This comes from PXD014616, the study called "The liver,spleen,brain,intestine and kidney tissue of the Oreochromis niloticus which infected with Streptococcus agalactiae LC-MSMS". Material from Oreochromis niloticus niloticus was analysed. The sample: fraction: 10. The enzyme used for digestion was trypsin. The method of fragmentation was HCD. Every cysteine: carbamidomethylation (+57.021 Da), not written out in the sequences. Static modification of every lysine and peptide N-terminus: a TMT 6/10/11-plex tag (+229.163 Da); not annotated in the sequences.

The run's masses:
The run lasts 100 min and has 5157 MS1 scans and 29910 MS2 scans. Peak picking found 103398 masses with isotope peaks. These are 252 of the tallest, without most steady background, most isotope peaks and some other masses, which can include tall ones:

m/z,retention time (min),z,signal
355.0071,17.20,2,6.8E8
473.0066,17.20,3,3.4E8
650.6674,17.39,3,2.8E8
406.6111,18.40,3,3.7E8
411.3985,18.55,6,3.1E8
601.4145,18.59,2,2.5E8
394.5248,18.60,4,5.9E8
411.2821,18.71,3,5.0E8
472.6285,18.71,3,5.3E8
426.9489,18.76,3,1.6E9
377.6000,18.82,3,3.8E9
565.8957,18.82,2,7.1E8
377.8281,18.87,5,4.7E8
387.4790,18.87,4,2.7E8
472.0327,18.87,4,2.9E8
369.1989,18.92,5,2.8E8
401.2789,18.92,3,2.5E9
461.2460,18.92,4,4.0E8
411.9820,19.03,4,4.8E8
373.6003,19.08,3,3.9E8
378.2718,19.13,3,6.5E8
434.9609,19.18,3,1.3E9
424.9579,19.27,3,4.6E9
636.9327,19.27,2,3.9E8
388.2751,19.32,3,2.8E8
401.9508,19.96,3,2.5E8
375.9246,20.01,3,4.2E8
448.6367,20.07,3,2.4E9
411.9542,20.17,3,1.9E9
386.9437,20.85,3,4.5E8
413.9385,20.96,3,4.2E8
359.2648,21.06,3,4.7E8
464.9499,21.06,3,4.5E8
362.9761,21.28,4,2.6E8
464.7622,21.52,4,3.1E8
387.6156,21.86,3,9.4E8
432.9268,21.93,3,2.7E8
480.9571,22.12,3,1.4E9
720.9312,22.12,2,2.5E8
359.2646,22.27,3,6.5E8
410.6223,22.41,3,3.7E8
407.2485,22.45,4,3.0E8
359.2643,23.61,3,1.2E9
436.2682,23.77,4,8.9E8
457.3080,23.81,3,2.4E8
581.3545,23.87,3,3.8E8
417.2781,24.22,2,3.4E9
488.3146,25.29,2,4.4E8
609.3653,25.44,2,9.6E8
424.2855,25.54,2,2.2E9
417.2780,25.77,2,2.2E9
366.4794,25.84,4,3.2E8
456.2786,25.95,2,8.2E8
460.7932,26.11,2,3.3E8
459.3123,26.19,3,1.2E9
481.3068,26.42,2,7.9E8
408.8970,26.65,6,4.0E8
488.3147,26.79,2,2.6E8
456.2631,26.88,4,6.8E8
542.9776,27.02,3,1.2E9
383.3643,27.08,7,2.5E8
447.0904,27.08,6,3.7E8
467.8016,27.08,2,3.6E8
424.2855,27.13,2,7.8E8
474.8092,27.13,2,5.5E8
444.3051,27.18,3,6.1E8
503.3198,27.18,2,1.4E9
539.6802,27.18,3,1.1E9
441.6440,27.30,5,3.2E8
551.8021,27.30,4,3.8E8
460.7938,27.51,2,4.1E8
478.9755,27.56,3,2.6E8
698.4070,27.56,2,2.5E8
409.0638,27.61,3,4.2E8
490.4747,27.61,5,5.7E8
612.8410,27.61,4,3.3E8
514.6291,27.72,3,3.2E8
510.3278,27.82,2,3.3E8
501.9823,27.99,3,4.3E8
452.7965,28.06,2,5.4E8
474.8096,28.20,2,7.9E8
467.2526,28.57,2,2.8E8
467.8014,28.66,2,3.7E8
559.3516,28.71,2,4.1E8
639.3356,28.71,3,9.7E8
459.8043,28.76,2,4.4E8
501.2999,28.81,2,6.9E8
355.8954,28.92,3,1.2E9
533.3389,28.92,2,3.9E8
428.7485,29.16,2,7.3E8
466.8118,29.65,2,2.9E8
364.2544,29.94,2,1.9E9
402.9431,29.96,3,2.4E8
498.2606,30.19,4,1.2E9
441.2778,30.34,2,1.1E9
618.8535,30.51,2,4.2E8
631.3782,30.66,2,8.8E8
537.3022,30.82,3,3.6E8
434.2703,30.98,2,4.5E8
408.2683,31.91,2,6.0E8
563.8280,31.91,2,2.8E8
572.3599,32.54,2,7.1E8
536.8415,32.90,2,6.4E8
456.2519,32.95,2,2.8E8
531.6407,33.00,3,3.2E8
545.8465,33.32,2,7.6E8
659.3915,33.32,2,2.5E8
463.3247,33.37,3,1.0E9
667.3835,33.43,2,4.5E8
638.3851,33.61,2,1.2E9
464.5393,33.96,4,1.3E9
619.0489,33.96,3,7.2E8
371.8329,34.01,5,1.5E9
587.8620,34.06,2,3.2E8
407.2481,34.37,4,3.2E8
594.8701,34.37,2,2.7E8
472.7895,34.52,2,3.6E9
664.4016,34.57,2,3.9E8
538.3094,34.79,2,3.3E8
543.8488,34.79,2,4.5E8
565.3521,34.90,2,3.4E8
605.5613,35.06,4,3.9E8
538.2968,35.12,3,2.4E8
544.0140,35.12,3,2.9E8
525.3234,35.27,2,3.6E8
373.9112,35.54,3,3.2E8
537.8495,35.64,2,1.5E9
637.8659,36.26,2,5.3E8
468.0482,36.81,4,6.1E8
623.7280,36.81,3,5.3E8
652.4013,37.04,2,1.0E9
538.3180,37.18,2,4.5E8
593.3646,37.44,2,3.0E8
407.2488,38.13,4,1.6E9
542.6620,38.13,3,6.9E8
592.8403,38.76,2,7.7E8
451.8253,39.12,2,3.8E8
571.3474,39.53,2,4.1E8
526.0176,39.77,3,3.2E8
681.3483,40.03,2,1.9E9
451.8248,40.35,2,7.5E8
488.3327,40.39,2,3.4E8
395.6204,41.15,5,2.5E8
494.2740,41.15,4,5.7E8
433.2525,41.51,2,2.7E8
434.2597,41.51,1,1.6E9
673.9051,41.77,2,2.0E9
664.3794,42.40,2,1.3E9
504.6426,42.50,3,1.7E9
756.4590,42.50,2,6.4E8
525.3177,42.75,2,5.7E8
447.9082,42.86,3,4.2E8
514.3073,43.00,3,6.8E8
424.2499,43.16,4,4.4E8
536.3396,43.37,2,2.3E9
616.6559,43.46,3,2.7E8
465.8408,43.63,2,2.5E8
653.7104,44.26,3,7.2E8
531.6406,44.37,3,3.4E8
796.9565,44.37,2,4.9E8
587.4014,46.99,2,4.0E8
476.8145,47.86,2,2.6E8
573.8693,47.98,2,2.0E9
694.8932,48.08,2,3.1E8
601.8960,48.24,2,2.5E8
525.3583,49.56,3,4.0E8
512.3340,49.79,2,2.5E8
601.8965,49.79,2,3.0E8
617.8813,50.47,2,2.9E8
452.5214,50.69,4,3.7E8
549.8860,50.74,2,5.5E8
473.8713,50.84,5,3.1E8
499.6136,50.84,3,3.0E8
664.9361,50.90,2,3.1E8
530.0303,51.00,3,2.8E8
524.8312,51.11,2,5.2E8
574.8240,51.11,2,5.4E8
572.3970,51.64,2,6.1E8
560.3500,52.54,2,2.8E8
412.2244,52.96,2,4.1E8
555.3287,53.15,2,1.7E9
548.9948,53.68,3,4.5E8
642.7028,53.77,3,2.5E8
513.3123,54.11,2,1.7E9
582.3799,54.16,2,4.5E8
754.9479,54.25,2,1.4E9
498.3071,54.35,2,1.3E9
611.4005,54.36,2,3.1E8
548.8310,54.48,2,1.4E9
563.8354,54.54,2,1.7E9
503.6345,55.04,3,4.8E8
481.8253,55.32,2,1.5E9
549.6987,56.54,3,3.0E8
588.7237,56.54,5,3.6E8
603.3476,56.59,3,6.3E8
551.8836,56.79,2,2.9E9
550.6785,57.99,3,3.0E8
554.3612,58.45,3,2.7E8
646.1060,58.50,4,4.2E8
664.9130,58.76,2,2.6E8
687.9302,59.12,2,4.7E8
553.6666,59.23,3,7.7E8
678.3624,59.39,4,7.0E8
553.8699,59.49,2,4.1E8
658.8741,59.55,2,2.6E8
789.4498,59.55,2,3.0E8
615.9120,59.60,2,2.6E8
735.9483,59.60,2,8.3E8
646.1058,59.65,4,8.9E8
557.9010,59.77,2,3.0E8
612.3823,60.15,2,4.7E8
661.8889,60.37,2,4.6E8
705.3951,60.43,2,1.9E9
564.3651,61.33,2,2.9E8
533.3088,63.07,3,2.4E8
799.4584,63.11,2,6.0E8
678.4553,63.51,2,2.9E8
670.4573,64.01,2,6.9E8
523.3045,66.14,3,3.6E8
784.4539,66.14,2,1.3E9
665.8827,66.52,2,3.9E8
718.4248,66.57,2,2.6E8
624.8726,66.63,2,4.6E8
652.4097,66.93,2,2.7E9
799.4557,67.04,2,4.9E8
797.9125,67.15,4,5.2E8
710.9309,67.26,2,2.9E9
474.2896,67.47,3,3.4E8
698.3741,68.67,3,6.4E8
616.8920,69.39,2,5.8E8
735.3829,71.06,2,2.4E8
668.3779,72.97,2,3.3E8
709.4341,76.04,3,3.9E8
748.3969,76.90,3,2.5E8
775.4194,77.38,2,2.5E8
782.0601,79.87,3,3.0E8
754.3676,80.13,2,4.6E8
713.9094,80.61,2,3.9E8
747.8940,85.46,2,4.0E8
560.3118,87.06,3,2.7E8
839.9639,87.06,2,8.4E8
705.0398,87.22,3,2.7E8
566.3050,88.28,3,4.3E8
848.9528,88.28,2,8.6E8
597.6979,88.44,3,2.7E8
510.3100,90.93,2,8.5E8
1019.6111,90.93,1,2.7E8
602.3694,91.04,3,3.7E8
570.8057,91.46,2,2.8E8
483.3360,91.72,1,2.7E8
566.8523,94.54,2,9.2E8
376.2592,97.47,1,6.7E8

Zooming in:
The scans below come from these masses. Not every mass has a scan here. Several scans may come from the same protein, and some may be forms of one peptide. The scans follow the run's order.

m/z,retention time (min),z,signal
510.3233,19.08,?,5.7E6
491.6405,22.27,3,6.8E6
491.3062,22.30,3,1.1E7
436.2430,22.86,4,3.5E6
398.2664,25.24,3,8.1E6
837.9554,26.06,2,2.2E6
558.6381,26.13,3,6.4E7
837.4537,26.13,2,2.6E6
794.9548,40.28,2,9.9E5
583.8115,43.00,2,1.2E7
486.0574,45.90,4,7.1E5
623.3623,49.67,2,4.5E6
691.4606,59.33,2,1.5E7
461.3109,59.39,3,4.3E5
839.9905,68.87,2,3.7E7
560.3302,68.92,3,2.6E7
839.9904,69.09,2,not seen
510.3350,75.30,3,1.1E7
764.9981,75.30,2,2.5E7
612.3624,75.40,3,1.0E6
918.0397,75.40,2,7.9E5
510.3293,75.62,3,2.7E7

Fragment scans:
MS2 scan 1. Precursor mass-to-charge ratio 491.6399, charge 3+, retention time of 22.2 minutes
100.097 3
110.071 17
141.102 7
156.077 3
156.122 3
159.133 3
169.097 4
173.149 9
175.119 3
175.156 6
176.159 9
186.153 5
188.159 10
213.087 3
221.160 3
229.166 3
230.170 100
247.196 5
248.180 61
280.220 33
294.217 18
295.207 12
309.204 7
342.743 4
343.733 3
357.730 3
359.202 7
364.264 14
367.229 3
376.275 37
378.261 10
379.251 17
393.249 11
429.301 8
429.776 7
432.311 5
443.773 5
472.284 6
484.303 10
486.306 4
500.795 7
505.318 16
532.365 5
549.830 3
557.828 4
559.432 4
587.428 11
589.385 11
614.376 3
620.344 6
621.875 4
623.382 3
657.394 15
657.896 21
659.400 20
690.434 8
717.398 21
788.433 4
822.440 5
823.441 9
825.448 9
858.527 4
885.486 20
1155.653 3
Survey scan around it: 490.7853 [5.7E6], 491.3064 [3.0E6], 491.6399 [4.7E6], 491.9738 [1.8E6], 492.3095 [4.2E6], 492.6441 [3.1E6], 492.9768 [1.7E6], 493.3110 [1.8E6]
Annotated peaks:
230.170 → intact tag
294.217 → b1++
342.743 → b2++
359.202 → y4++
376.275 → y1
378.261 → b3++
484.303 → b5++
505.318 → y2
559.432 → a1
587.428 → b1
620.344 → y3
717.398 → y4
788.433 → y5
885.486 → y6
Likeliest peptide: KPAPDEK picked at isotope +1
Chance of being right: 99%

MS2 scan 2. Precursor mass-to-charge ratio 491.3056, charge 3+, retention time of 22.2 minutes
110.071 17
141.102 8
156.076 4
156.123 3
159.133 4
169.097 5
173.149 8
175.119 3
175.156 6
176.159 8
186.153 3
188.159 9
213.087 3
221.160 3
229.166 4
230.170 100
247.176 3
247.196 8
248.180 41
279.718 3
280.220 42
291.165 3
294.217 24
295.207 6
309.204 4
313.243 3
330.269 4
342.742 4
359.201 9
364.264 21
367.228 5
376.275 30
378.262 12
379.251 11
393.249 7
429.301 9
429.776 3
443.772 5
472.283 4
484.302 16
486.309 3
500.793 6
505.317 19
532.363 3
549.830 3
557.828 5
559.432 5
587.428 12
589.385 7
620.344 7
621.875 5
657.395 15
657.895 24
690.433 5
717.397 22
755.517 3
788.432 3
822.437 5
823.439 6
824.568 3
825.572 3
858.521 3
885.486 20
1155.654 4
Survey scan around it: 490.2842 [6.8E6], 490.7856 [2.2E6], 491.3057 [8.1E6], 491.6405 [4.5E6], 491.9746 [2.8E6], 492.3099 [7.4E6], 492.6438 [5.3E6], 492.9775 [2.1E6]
Annotated peaks:
230.170 → intact tag
294.217 → b1++
342.742 → b2++
359.201 → y4++
376.275 → y1
378.262 → b3++
484.302 → b5++
505.317 → y2
559.432 → a1
587.428 → b1
620.344 → y3
717.397 → y4
755.517 → b3
788.432 → y5
885.486 → y6
Likeliest peptide: KPAPDEK
Chance of being right: 99%

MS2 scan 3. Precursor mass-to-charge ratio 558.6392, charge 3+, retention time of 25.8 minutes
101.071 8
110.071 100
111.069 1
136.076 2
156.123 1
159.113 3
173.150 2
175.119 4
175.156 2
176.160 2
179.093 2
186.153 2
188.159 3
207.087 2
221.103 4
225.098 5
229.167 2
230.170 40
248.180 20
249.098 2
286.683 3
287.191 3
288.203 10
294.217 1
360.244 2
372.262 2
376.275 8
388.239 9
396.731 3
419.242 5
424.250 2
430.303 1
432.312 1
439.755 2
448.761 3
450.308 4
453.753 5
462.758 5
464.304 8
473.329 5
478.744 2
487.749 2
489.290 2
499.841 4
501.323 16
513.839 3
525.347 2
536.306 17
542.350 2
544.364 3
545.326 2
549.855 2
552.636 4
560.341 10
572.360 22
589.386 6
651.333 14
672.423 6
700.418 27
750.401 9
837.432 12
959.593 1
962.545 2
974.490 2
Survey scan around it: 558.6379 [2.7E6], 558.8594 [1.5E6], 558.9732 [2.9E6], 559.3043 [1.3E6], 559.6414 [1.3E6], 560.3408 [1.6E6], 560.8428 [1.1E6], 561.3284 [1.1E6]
Annotated peaks:
101.071 → imm Q
110.071 → imm H
207.087 → int. HS-H2O
225.098 → int. HS
230.170 → intact tag
287.191 → b1
360.244 → a2
376.275 → y1
388.239 → b2
419.242 → b6++
453.753 → b7-H2O++
462.758 → b7++
473.329 → a3
478.744 → y6-H2O++
487.749 → y6++
501.323 → b3
536.306 → y2
544.364 → a4
552.636 → precursor-H2O+++
572.360 → b4
651.333 → y3
672.423 → a5
700.418 → b5
750.401 → y4
837.432 → y5
974.490 → y6
Likeliest peptide: GTIAQHSVDCK
Chance of being right: 99%

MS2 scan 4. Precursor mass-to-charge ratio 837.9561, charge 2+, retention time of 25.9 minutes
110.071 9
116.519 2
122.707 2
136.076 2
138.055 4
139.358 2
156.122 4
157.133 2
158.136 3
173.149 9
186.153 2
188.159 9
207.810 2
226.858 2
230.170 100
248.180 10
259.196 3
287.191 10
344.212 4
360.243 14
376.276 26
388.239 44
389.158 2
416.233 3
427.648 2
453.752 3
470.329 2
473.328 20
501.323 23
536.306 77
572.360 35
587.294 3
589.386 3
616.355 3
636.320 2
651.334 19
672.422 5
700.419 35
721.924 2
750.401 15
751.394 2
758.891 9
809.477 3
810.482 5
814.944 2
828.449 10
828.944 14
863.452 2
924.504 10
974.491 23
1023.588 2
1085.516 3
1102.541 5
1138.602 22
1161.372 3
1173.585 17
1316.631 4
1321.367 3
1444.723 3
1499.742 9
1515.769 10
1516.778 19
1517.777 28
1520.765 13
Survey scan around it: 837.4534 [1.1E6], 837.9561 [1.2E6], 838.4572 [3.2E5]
Annotated peaks:
110.071 → imm H
230.170 → intact tag
259.196 → a1
287.191 → b1
360.243 → a2
376.276 → y1
388.239 → b2
453.752 → b7-H2O++
473.328 → a3
501.323 → b3
536.306 → y2
572.360 → b4
587.294 → y8++
651.334 → y3
672.422 → a5
700.419 → b5
750.401 → y4
828.449 → precursor-H2O++
828.944 → precursor-NH3++
924.504 → b7
974.491 → y6
1085.516 → y7-NH3
1102.541 → y7
1138.602 → b9
1173.585 → y8
Likeliest peptide: GTIAQHSVDCK picked at isotope +1
Chance of being right: 99%

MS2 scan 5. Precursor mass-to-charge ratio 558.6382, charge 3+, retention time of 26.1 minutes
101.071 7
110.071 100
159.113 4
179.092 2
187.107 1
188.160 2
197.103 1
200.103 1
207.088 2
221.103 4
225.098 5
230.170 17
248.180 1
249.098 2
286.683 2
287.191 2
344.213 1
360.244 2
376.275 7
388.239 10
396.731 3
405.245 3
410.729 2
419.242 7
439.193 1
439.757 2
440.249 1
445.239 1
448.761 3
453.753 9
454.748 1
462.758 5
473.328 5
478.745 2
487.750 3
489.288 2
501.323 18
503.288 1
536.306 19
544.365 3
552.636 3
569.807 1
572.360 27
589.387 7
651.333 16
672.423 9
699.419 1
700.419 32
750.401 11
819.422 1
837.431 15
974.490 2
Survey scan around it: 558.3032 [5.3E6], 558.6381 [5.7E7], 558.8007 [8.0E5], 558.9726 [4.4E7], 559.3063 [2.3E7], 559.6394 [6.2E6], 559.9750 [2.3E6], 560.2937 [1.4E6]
Same precursor as scan 3 and at about the same time. The peaks in common include that scan's b7++, y1, y2, y3, y4, y5, y6 and y6++.
Annotated peaks:
101.071 → imm Q
110.071 → imm H
159.113 → int. SV-CO
187.107 → int. SV
197.103 → int. HS-CO
200.103 → int. AQ
207.088 → int. HS-H2O
225.098 → int. HS
230.170 → intact tag
287.191 → b1
360.244 → a2
376.275 → y1
388.239 → b2
410.729 → b6-NH3++
419.242 → b6++
439.193 → int. HSVD
453.753 → b7-H2O++
462.758 → b7++
473.328 → a3
478.745 → y6-H2O++
487.750 → y6++
501.323 → b3
503.288 → b8-H2O++
536.306 → y2
544.365 → a4
552.636 → precursor-H2O+++
569.807 → b9++
572.360 → b4
651.333 → y3
672.423 → a5
700.419 → b5
750.401 → y4
819.422 → y5-H2O
837.431 → y5
974.490 → y6
Likeliest peptide: GTIAQHSVDCK
Chance of being right: 99%

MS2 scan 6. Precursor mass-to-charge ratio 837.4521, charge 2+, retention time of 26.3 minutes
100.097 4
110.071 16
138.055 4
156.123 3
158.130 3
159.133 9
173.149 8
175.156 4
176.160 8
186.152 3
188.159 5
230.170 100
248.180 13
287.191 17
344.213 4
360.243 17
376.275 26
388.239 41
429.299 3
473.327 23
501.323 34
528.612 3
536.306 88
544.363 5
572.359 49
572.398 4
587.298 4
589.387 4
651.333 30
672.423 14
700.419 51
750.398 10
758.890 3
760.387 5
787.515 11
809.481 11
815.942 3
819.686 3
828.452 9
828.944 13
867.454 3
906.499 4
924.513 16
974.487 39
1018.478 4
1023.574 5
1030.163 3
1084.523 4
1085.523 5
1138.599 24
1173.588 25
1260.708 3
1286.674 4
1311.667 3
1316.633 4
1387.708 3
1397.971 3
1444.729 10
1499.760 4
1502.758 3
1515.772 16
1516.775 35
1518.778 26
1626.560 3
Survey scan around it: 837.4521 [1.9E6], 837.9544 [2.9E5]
Same neutral mass as scan 5, at another charge and at about the same time. Recurring here: that scan's b3, b4, b5, y1, y2, y3, y4 and y6.
Annotated peaks:
110.071 → imm H
230.170 → intact tag
287.191 → b1
360.243 → a2
376.275 → y1
388.239 → b2
473.327 → a3
501.323 → b3
536.306 → y2
544.363 → a4
572.359 → b4
587.298 → y8++
651.333 → y3
672.423 → a5
700.419 → b5
750.398 → y4
828.452 → precursor-H2O++
828.944 → precursor-NH3++
906.499 → b7-H2O
924.513 → b7
974.487 → y6
1023.574 → b8
1085.523 → y7-NH3
1138.599 → b9
1173.588 → y8
1286.674 → y9
1387.708 → y10
Likeliest peptide: GTIAQHSVDCK
Chance of being right: 99%

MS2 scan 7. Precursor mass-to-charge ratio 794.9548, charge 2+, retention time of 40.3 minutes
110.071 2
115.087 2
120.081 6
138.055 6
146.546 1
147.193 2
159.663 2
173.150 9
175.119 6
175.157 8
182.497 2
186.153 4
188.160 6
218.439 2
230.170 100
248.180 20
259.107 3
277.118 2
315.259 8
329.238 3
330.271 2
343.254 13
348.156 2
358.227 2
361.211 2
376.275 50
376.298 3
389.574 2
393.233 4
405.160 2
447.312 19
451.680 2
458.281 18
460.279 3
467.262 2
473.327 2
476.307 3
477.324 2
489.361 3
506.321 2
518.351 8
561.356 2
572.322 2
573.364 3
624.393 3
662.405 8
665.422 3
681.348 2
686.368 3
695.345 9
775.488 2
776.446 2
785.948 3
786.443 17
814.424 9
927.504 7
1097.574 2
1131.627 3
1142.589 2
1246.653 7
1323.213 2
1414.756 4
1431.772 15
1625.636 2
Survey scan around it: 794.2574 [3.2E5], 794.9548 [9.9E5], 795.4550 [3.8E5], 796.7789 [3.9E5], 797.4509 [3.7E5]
Annotated peaks:
230.170 → intact tag
315.259 → a1
343.254 → b1
376.275 → y1
447.312 → y2
458.281 → b2
561.356 → y3
572.322 → b3
662.405 → y4
686.368 → b4
775.488 → y5
785.948 → precursor-H2O++
786.443 → precursor-NH3++
814.424 → b5
927.504 → b6
1131.627 → y8
1142.589 → b8
1246.653 → y9
Likeliest peptide: IDNNQITNAK
Chance of being right: 99%

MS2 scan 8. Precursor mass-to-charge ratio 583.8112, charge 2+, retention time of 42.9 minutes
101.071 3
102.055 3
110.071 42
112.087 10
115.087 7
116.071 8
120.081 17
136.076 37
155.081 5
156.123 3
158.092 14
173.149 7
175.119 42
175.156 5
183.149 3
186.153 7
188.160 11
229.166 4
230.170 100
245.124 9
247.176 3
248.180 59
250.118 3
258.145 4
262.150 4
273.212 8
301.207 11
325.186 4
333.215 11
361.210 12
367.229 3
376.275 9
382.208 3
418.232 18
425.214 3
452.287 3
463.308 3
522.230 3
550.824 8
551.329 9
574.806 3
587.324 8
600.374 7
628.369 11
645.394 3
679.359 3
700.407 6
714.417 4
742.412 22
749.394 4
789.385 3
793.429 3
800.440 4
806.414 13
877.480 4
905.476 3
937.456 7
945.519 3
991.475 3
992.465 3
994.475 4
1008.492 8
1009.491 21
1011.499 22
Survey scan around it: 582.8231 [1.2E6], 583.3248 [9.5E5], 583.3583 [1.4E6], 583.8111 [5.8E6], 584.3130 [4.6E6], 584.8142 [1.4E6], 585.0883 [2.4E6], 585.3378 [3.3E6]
Annotated peaks:
112.087 → imm R-NH3
136.076 → imm Y
158.092 → y1-NH3
175.119 → y1
230.170 → intact tag
245.124 → y2-NH3
262.150 → y2
325.186 → int. PLN
333.215 → a1
361.210 → b1
382.208 → int. GPLN
418.232 → b2
425.214 → y3
522.230 → y4-NH3
574.806 → precursor-H2O++
600.374 → a4
628.369 → b4
714.417 → a5
742.412 → b5
749.394 → y6
789.385 → y7-NH3
806.414 → y7
877.480 → a6
905.476 → b6
Likeliest peptide: MGPLNYSR
Chance of being right: 99%

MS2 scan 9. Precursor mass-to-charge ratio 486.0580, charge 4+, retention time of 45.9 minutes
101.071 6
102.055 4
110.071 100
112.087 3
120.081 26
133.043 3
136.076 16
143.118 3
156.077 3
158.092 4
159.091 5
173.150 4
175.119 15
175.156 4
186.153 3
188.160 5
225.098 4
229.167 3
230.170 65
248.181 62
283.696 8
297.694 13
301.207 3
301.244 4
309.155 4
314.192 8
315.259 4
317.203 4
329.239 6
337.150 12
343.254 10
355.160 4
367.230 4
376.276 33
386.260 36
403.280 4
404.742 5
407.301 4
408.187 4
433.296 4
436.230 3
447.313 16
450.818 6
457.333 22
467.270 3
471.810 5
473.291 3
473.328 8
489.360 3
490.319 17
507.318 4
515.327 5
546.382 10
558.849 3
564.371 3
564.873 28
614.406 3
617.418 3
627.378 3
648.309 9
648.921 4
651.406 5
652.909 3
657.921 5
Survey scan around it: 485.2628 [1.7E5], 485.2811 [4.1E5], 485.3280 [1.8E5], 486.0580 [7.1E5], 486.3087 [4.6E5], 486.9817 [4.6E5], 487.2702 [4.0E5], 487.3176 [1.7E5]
Annotated peaks:
110.071 → imm H
230.170 → intact tag
314.192 → y3++
376.276 → y1
407.301 → b3++
450.818 → b4++
473.291 → y2-NH3
490.319 → y2
564.873 → b6++
614.406 → b7++
627.378 → y3
648.921 → b8-H2O++
657.921 → b8++
Likeliest peptide: KLLSLDVSHNK
Chance of being right: 99%

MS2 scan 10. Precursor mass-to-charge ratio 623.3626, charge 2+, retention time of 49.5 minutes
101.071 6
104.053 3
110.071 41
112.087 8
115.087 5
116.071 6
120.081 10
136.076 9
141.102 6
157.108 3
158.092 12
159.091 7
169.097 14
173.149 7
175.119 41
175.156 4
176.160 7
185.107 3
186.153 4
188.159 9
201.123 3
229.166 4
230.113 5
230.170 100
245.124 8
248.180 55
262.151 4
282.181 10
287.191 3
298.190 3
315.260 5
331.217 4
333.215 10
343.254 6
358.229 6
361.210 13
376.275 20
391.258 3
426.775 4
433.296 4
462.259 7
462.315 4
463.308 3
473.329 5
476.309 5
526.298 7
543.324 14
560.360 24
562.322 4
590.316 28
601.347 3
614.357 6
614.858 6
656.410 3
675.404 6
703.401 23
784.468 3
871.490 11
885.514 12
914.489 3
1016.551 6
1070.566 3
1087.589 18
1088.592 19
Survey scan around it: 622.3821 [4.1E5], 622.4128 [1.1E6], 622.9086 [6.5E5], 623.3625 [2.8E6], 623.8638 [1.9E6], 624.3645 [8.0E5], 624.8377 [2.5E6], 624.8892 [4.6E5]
Annotated peaks:
101.071 → imm Q
104.053 → imm M
112.087 → imm R-NH3
157.108 → y1-H2O
158.092 → y1-NH3
175.119 → y1
230.170 → intact tag
245.124 → y2-NH3
262.151 → y2
282.181 → int. IPA
333.215 → a1
361.210 → b1
462.259 → b2
526.298 → y5-NH3
543.324 → y5
562.322 → a3
590.316 → b3
614.357 → precursor-H2O++
614.858 → precursor-H2O++ isotope
656.410 → y6
675.404 → a4
703.401 → b4
784.468 → y7
871.490 → b6
885.514 → y8
Likeliest peptide: MTQIPAISR
Chance of being right: 99%

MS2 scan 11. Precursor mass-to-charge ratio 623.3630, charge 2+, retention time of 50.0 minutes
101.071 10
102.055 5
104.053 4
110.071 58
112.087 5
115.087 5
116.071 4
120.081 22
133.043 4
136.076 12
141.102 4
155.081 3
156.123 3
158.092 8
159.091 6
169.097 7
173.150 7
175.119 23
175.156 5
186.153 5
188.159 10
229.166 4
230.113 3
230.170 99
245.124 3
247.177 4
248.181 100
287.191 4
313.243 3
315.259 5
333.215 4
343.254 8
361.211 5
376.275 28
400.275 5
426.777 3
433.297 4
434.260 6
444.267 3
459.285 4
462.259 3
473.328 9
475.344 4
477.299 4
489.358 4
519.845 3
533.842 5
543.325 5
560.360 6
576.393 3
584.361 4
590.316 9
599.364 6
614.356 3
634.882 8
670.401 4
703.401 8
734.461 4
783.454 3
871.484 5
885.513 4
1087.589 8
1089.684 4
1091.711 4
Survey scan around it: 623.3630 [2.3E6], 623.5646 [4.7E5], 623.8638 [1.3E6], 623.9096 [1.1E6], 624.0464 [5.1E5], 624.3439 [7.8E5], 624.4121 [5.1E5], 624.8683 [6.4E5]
The same precursor as scan 10. The peaks in common include scan 10's b1, b2, b3, b4, b6, y1, y5 and y8.
Annotated peaks:
101.071 → imm Q
104.053 → imm M
112.087 → imm R-NH3
158.092 → y1-NH3
175.119 → y1
230.170 → intact tag
245.124 → y2-NH3
333.215 → a1
361.211 → b1
434.260 → a2
462.259 → b2
543.325 → y5
590.316 → b3
614.356 → precursor-H2O++
703.401 → b4
871.484 → b6
885.513 → y8
Likeliest peptide: MTQIPAISR
Chance of being right: 90%

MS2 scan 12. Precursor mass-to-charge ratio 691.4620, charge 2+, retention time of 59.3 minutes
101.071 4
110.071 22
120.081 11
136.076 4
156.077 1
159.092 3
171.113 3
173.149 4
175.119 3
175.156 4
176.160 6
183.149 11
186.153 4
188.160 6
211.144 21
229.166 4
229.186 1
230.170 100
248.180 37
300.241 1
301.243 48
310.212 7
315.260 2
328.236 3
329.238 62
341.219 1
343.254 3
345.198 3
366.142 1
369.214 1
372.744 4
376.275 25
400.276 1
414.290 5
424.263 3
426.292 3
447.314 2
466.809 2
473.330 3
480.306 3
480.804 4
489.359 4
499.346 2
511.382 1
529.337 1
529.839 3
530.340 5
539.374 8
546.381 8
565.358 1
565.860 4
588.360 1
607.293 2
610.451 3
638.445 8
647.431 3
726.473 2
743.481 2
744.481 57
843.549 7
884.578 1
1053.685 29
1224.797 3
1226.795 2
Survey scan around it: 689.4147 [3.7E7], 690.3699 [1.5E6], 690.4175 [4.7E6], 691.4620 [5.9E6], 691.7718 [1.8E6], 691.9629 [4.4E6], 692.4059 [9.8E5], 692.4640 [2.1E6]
Annotated peaks:
171.113 → int. GI
183.149 → int. PI-CO
211.144 → int. PI
230.170 → intact tag
301.243 → a1
310.212 → int. PIV
329.238 → b1
369.214 → int. PTGI
372.744 → y5++
376.275 → y1
426.292 → b2
489.359 → y2
511.382 → a3
539.374 → b3
546.381 → y3
610.451 → a4
638.445 → b4
647.431 → y4
726.473 → y5-H2O
744.481 → y5
843.549 → y6
1053.685 → y8
Likeliest peptide: VPIVPTGIK
Chance of being right: 99%

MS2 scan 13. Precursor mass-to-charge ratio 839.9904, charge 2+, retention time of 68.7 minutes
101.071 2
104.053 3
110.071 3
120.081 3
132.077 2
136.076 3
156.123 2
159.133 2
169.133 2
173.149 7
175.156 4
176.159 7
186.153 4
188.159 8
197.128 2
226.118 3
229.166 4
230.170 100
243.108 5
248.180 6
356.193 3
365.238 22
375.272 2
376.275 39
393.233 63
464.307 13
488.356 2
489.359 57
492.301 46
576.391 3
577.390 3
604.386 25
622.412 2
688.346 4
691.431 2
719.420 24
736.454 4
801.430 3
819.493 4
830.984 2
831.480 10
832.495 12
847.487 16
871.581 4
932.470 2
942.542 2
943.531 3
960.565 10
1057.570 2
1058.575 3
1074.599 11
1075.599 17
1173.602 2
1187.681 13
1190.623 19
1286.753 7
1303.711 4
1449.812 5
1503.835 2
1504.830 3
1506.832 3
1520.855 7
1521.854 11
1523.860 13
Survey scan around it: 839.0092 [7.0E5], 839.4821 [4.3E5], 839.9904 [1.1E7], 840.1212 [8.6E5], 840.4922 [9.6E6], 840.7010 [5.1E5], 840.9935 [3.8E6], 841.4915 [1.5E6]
Annotated peaks:
101.071 → imm Q
136.076 → imm Y
230.170 → intact tag
243.108 → int. NQ
356.193 → int. LNQ
365.238 → a1
376.275 → y1
393.233 → b1
464.307 → a2
489.359 → y2
492.301 → b2
577.390 → a3
604.386 → y3
819.493 → a5
830.984 → precursor-H2O++
831.480 → precursor-NH3++
832.495 → y5
847.487 → b5
960.565 → b6
1058.575 → b7-NH3
1074.599 → y7
1075.599 → b7
1173.602 → b8-NH3
1187.681 → y8
1190.623 → b8
1286.753 → y9
1303.711 → b9
Likeliest peptide: YVLNQIDDIK
Chance of being right: 99%

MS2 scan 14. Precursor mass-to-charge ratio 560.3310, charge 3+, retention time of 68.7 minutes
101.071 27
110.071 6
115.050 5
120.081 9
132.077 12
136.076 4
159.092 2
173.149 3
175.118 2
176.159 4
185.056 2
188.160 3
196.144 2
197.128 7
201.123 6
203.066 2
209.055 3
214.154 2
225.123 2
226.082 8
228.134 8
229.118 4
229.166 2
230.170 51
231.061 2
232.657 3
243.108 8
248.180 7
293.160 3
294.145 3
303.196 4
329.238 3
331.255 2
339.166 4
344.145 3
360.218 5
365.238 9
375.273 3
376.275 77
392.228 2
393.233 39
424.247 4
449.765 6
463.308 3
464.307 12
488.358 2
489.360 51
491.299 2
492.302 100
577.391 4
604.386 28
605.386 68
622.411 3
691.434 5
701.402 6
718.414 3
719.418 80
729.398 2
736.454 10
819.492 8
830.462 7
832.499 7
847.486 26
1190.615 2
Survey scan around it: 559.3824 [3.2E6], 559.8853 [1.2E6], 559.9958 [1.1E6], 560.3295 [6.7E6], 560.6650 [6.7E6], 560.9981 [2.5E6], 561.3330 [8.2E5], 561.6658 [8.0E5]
The same neutral mass as scan 13, at another charge and at about the same time. Shared peaks include scan 13's b1, b2, b5, b8, y1, y2, y3 and y5.
Annotated peaks:
101.071 → imm Q
136.076 → imm Y
201.123 → int. ID-CO
203.066 → int. DD-CO
228.134 → int. LN
229.118 → int. ID
230.170 → intact tag
231.061 → int. DD
243.108 → int. NQ
344.145 → int. IDD
365.238 → a1
376.275 → y1
393.233 → b1
464.307 → a2
489.360 → y2
492.302 → b2
577.391 → a3
604.386 → y3
605.386 → b3
701.402 → y4-H2O
819.492 → a5
830.462 → b5-NH3
832.499 → y5
847.486 → b5
1190.615 → b8
Likeliest peptide: YVLNQIDDIK
Chance of being right: 99%

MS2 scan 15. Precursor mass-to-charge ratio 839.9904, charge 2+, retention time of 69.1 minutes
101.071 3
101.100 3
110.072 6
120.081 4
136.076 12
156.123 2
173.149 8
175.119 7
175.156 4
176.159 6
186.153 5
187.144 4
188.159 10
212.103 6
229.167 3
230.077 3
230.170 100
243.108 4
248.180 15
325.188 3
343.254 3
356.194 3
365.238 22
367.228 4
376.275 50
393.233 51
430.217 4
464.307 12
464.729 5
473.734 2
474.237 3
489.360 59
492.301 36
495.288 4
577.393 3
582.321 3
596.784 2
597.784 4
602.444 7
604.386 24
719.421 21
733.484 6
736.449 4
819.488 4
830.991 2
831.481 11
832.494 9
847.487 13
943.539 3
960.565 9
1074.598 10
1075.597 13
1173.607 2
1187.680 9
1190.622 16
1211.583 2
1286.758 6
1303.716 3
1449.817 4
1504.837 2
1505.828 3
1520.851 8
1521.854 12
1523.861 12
Same precursor as scan 13 and at about the same time. Shared peaks include that scan's b9, y1, y2, y3, y5, y7, y8 and y9.
Annotated peaks:
101.071 → imm Q
136.076 → imm Y
230.170 → intact tag
243.108 → int. NQ
356.194 → int. LNQ
365.238 → a1
376.275 → y1
393.233 → b1
464.307 → a2
489.360 → y2
492.301 → b2
577.393 → a3
604.386 → y3
719.421 → b4
819.488 → a5
830.991 → precursor-H2O++
831.481 → precursor-NH3++
832.494 → y5
847.487 → b5
943.539 → b6-NH3
960.565 → b6
1074.598 → y7
1075.597 → b7
1173.607 → b8-NH3
1187.680 → y8
1190.622 → b8
1286.758 → y9
1303.716 → b9
Likeliest peptide: YVLNQIDDIK
Chance of being right: 99%

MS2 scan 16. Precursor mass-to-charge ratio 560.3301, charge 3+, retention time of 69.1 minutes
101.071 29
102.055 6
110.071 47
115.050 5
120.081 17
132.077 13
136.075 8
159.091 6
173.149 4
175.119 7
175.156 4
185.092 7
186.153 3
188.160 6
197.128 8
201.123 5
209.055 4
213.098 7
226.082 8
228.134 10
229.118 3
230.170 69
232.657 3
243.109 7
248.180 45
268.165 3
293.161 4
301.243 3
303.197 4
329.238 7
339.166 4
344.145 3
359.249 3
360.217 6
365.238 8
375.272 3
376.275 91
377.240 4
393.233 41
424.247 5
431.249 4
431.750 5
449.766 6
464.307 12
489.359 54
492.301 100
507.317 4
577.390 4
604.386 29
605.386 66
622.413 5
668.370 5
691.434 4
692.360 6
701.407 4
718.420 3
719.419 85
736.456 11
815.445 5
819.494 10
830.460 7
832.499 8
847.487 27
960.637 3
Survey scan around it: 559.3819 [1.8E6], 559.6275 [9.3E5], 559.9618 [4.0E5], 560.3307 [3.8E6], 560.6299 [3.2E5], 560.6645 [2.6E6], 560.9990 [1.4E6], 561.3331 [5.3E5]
The same neutral mass as scan 13, in a different charge state and at about the same time. Shared peaks include that scan's b1, b2, b5, y1, y2, y3 and y5.
Annotated peaks:
101.071 → imm Q
136.075 → imm Y
201.123 → int. ID-CO
228.134 → int. LN
229.118 → int. ID
230.170 → intact tag
243.109 → int. NQ
344.145 → int. IDD
359.249 → y1-NH3
365.238 → a1
376.275 → y1
393.233 → b1
464.307 → a2
489.359 → y2
492.301 → b2
577.390 → a3
604.386 → y3
605.386 → b3
701.407 → y4-H2O
819.494 → a5
830.460 → b5-NH3
832.499 → y5
847.487 → b5
Likeliest peptide: YVLNQIDDIK
Chance of being right: 99%

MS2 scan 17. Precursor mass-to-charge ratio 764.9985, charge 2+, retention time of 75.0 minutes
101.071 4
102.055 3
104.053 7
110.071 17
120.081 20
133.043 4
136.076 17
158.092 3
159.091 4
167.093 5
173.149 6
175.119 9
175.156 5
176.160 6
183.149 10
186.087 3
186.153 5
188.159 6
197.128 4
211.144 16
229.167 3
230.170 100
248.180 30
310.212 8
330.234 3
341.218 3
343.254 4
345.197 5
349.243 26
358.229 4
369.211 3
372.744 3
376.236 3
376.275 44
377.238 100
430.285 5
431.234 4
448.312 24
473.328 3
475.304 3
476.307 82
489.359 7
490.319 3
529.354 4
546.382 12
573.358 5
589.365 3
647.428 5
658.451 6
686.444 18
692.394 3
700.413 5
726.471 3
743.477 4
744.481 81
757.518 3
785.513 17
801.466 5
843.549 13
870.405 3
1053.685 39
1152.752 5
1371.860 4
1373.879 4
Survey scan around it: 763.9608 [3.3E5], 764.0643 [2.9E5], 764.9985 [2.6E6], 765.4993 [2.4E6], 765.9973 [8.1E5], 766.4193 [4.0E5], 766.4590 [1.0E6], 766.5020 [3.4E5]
Against scan 12, the neutral mass is about 147.07 Da heavier. Shared peaks include that scan's y1, y2, y3, y4, y5, y5++, y6 and y8. Moved by the same mass: that scan's b1 to 476.307 (b2 here), b2 to 573.358 (b3 here), b3 to 686.444 (b4 here), b4 to 785.513 (b5 here).
Annotated peaks:
120.081 → imm F
183.149 → int. PI-CO
197.128 → int. VP
211.144 → int. PI
230.170 → intact tag
310.212 → int. VPI
349.243 → a1
369.211 → int. PTGI
372.744 → y5++
376.275 → y1
377.238 → b1
448.312 → a2
476.307 → b2
489.359 → y2
529.354 → y3-NH3
546.382 → y3
573.358 → b3
647.428 → y4
658.451 → a4
686.444 → b4
726.471 → y5-H2O
744.481 → y5
757.518 → a5
785.513 → b5
843.549 → y6
1053.685 → y8
1152.752 → y9
Likeliest peptide: FVPIVPTGIK
Chance of being right: 99%

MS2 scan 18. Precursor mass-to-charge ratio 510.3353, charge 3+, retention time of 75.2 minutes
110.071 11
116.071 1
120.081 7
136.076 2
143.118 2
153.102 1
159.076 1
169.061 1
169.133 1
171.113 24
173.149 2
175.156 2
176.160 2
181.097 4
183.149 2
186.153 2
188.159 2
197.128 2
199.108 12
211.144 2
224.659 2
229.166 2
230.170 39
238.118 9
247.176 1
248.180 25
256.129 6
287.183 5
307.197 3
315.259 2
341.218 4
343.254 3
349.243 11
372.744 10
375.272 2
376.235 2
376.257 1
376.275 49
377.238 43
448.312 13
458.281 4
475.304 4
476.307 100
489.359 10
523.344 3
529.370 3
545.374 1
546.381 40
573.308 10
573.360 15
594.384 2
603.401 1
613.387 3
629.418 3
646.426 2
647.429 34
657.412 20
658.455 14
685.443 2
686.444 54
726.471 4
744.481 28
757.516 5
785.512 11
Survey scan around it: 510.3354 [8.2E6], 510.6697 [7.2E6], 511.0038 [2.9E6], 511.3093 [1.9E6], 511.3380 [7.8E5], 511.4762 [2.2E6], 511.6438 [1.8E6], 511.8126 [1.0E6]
The same neutral mass as scan 17, at another charge and at about the same time. Recurring here: scan 17's b4, b5, y1, y2, y3, y4, y5 and y5++.
Annotated peaks:
120.081 → imm F
143.118 → int. GI-CO
159.076 → int. TG
169.133 → int. VP-CO
171.113 → int. GI
181.097 → int. PT-H2O
183.149 → int. PI-CO
197.128 → int. VP
199.108 → int. PT
211.144 → int. PI
230.170 → intact tag
238.118 → int. PTG-H2O
256.129 → int. PTG
349.243 → a1
372.744 → y5++
376.275 → y1
377.238 → b1
448.312 → a2
476.307 → b2
489.359 → y2
546.381 → y3
573.360 → b3
629.418 → y4-H2O
647.429 → y4
686.444 → b4
726.471 → y5-H2O
744.481 → y5
757.516 → a5
785.512 → b5
Likeliest peptide: FVPIVPTGIK
Chance of being right: 99%

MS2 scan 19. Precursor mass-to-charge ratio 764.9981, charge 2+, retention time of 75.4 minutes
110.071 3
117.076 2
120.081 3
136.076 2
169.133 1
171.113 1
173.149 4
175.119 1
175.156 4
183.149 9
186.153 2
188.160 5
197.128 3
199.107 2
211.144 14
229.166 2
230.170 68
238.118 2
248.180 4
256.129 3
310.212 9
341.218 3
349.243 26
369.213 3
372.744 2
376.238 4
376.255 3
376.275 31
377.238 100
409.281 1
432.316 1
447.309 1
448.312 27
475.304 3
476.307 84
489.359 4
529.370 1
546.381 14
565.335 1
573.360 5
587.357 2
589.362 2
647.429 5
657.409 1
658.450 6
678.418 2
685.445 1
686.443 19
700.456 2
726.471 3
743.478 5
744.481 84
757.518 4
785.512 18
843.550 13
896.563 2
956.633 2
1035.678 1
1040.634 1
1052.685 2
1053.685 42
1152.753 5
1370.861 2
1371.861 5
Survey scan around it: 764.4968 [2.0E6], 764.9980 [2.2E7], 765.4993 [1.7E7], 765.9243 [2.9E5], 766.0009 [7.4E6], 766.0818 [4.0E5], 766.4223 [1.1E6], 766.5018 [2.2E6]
The same precursor as scan 17 and at about the same time. Shared peaks include that scan's y2, y3, y4, y5, y5++, y6, y8 and y9.
Annotated peaks:
120.081 → imm F
169.133 → int. VP-CO
171.113 → int. GI
183.149 → int. PI-CO
197.128 → int. VP
199.107 → int. PT
211.144 → int. PI
230.170 → intact tag
238.118 → int. PTG-H2O
256.129 → int. PTG
310.212 → int. VPI
349.243 → a1
369.213 → int. PTGI
372.744 → y5++
376.275 → y1
377.238 → b1
409.281 → int. VPIV
448.312 → a2
476.307 → b2
489.359 → y2
546.381 → y3
565.335 → int. PIVPTG
573.360 → b3
647.429 → y4
658.450 → a4
686.443 → b4
726.471 → y5-H2O
744.481 → y5
757.518 → a5
785.512 → b5
843.550 → y6
956.633 → y7
1035.678 → y8-H2O
1040.634 → b8
1053.685 → y8
1152.753 → y9
Likeliest peptide: FVPIVPTGIK
Chance of being right: 99%

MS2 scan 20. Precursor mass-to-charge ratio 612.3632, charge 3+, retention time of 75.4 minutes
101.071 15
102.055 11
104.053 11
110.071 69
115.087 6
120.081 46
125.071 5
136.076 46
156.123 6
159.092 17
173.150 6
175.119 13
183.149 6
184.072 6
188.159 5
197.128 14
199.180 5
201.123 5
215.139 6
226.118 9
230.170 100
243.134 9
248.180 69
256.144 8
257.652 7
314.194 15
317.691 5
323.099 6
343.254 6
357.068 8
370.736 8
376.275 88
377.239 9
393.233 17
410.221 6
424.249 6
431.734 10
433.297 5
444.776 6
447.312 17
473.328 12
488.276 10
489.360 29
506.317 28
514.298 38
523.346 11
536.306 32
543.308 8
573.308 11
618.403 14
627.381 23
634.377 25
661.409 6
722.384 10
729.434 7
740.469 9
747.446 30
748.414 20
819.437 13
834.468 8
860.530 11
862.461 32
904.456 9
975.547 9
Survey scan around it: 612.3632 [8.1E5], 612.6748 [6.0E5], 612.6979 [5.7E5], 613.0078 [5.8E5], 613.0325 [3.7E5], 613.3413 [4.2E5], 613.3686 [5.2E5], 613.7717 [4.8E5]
Annotated peaks:
101.071 → imm Q
102.055 → imm E
136.076 → imm Y
230.170 → intact tag
376.275 → y1
393.233 → b1
489.360 → y2
506.317 → b2
618.403 → y3
634.377 → b3
729.434 → y4-H2O
747.446 → y4
748.414 → b4
834.468 → a5
860.530 → y5
862.461 → b5
975.547 → b6
Likeliest peptide: YLQNNLIEEIK
Chance of being right: 99%

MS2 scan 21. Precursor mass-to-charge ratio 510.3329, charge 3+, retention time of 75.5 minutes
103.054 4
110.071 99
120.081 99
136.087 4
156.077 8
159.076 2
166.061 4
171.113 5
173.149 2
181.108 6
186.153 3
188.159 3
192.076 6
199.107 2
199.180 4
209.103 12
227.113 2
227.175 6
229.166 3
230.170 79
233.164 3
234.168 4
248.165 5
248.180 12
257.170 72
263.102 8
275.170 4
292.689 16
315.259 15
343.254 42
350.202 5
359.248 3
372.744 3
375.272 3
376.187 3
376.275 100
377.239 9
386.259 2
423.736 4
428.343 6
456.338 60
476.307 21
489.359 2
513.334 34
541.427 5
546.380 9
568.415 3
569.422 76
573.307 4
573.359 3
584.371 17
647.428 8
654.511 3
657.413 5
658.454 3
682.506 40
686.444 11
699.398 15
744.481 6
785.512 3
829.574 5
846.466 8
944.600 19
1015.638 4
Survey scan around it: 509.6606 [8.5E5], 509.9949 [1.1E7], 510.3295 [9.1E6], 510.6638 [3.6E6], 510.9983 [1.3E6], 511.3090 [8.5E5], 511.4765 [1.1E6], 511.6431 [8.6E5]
The same neutral mass as scan 19, at another charge and at about the same time. Shared peaks include scan 19's b4, b5, y1, y2, y3, y4, y5 and y5++.
Annotated peaks:
120.081 → imm F
230.170 → intact tag
359.248 → y1-NH3
372.744 → y5++
376.275 → y1
377.239 → b1
476.307 → b2
489.359 → y2
546.380 → y3
573.359 → b3
647.428 → y4
686.444 → b4
744.481 → y5
785.512 → b5
Likeliest peptide: FVPIVPTGIK
Chance of being right: 99%

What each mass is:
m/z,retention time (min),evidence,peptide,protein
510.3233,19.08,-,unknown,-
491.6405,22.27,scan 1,KPAPDEK picked at isotope +1,gstA
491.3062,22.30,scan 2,KPAPDEK,gstA
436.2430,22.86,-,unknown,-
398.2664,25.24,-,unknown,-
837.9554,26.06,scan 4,GTIAQHSVDCK picked at isotope +1,Cystatin fetuin-A-type domain-containing protein (A0A669C6E6)
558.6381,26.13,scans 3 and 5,GTIAQHSVDCK,Cystatin fetuin-A-type domain-containing protein (A0A669C6E6)
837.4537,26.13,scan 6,GTIAQHSVDCK,Cystatin fetuin-A-type domain-containing protein (A0A669C6E6)
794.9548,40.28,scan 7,IDNNQITNAK,LUM
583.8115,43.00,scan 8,MGPLNYSR,LUM
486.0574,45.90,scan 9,KLLSLDVSHNK,LUM
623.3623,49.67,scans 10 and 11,MTQIPAISR,gstA
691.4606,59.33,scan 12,VPIVPTGIK,LUM
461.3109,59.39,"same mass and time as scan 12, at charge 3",VPIVPTGIK,LUM
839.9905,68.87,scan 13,YVLNQIDDIK,Cystatin fetuin-A-type domain-containing protein (A0A669C6E6)
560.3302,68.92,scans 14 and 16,YVLNQIDDIK,Cystatin fetuin-A-type domain-containing protein (A0A669C6E6)
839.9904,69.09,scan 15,YVLNQIDDIK,Cystatin fetuin-A-type domain-containing protein (A0A669C6E6)
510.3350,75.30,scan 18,FVPIVPTGIK,LUM
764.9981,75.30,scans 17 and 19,FVPIVPTGIK,LUM
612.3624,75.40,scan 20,YLQNNLIEEIK,LUM
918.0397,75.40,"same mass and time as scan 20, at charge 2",YLQNNLIEEIK,LUM
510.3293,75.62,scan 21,FVPIVPTGIK,LUM

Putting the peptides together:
- Scans 1, 2, 10 and 11: 2 peptides of Glutathione S-transferase (gstA, A8WE65). These scans cover residues 184-192 and 201-207 of its 222 residues.
- Scans 3, 4, 5, 6, 13, 14, 15 and 16: 2 peptides of Cystatin fetuin-A-type domain-containing protein (LOC102080374, A0A669C6E6). These scans cover residues 89-98 and 258-268 of its 339 residues.
- Scans 7, 8, 9, 12, 17, 18, 19, 20 and 21: 6 peptides of Lumican (LUM, A0A669EQ72). These scans cover residues 102-111, 114-124, 140-149, 230-240 and 343-350 of its 383 residues.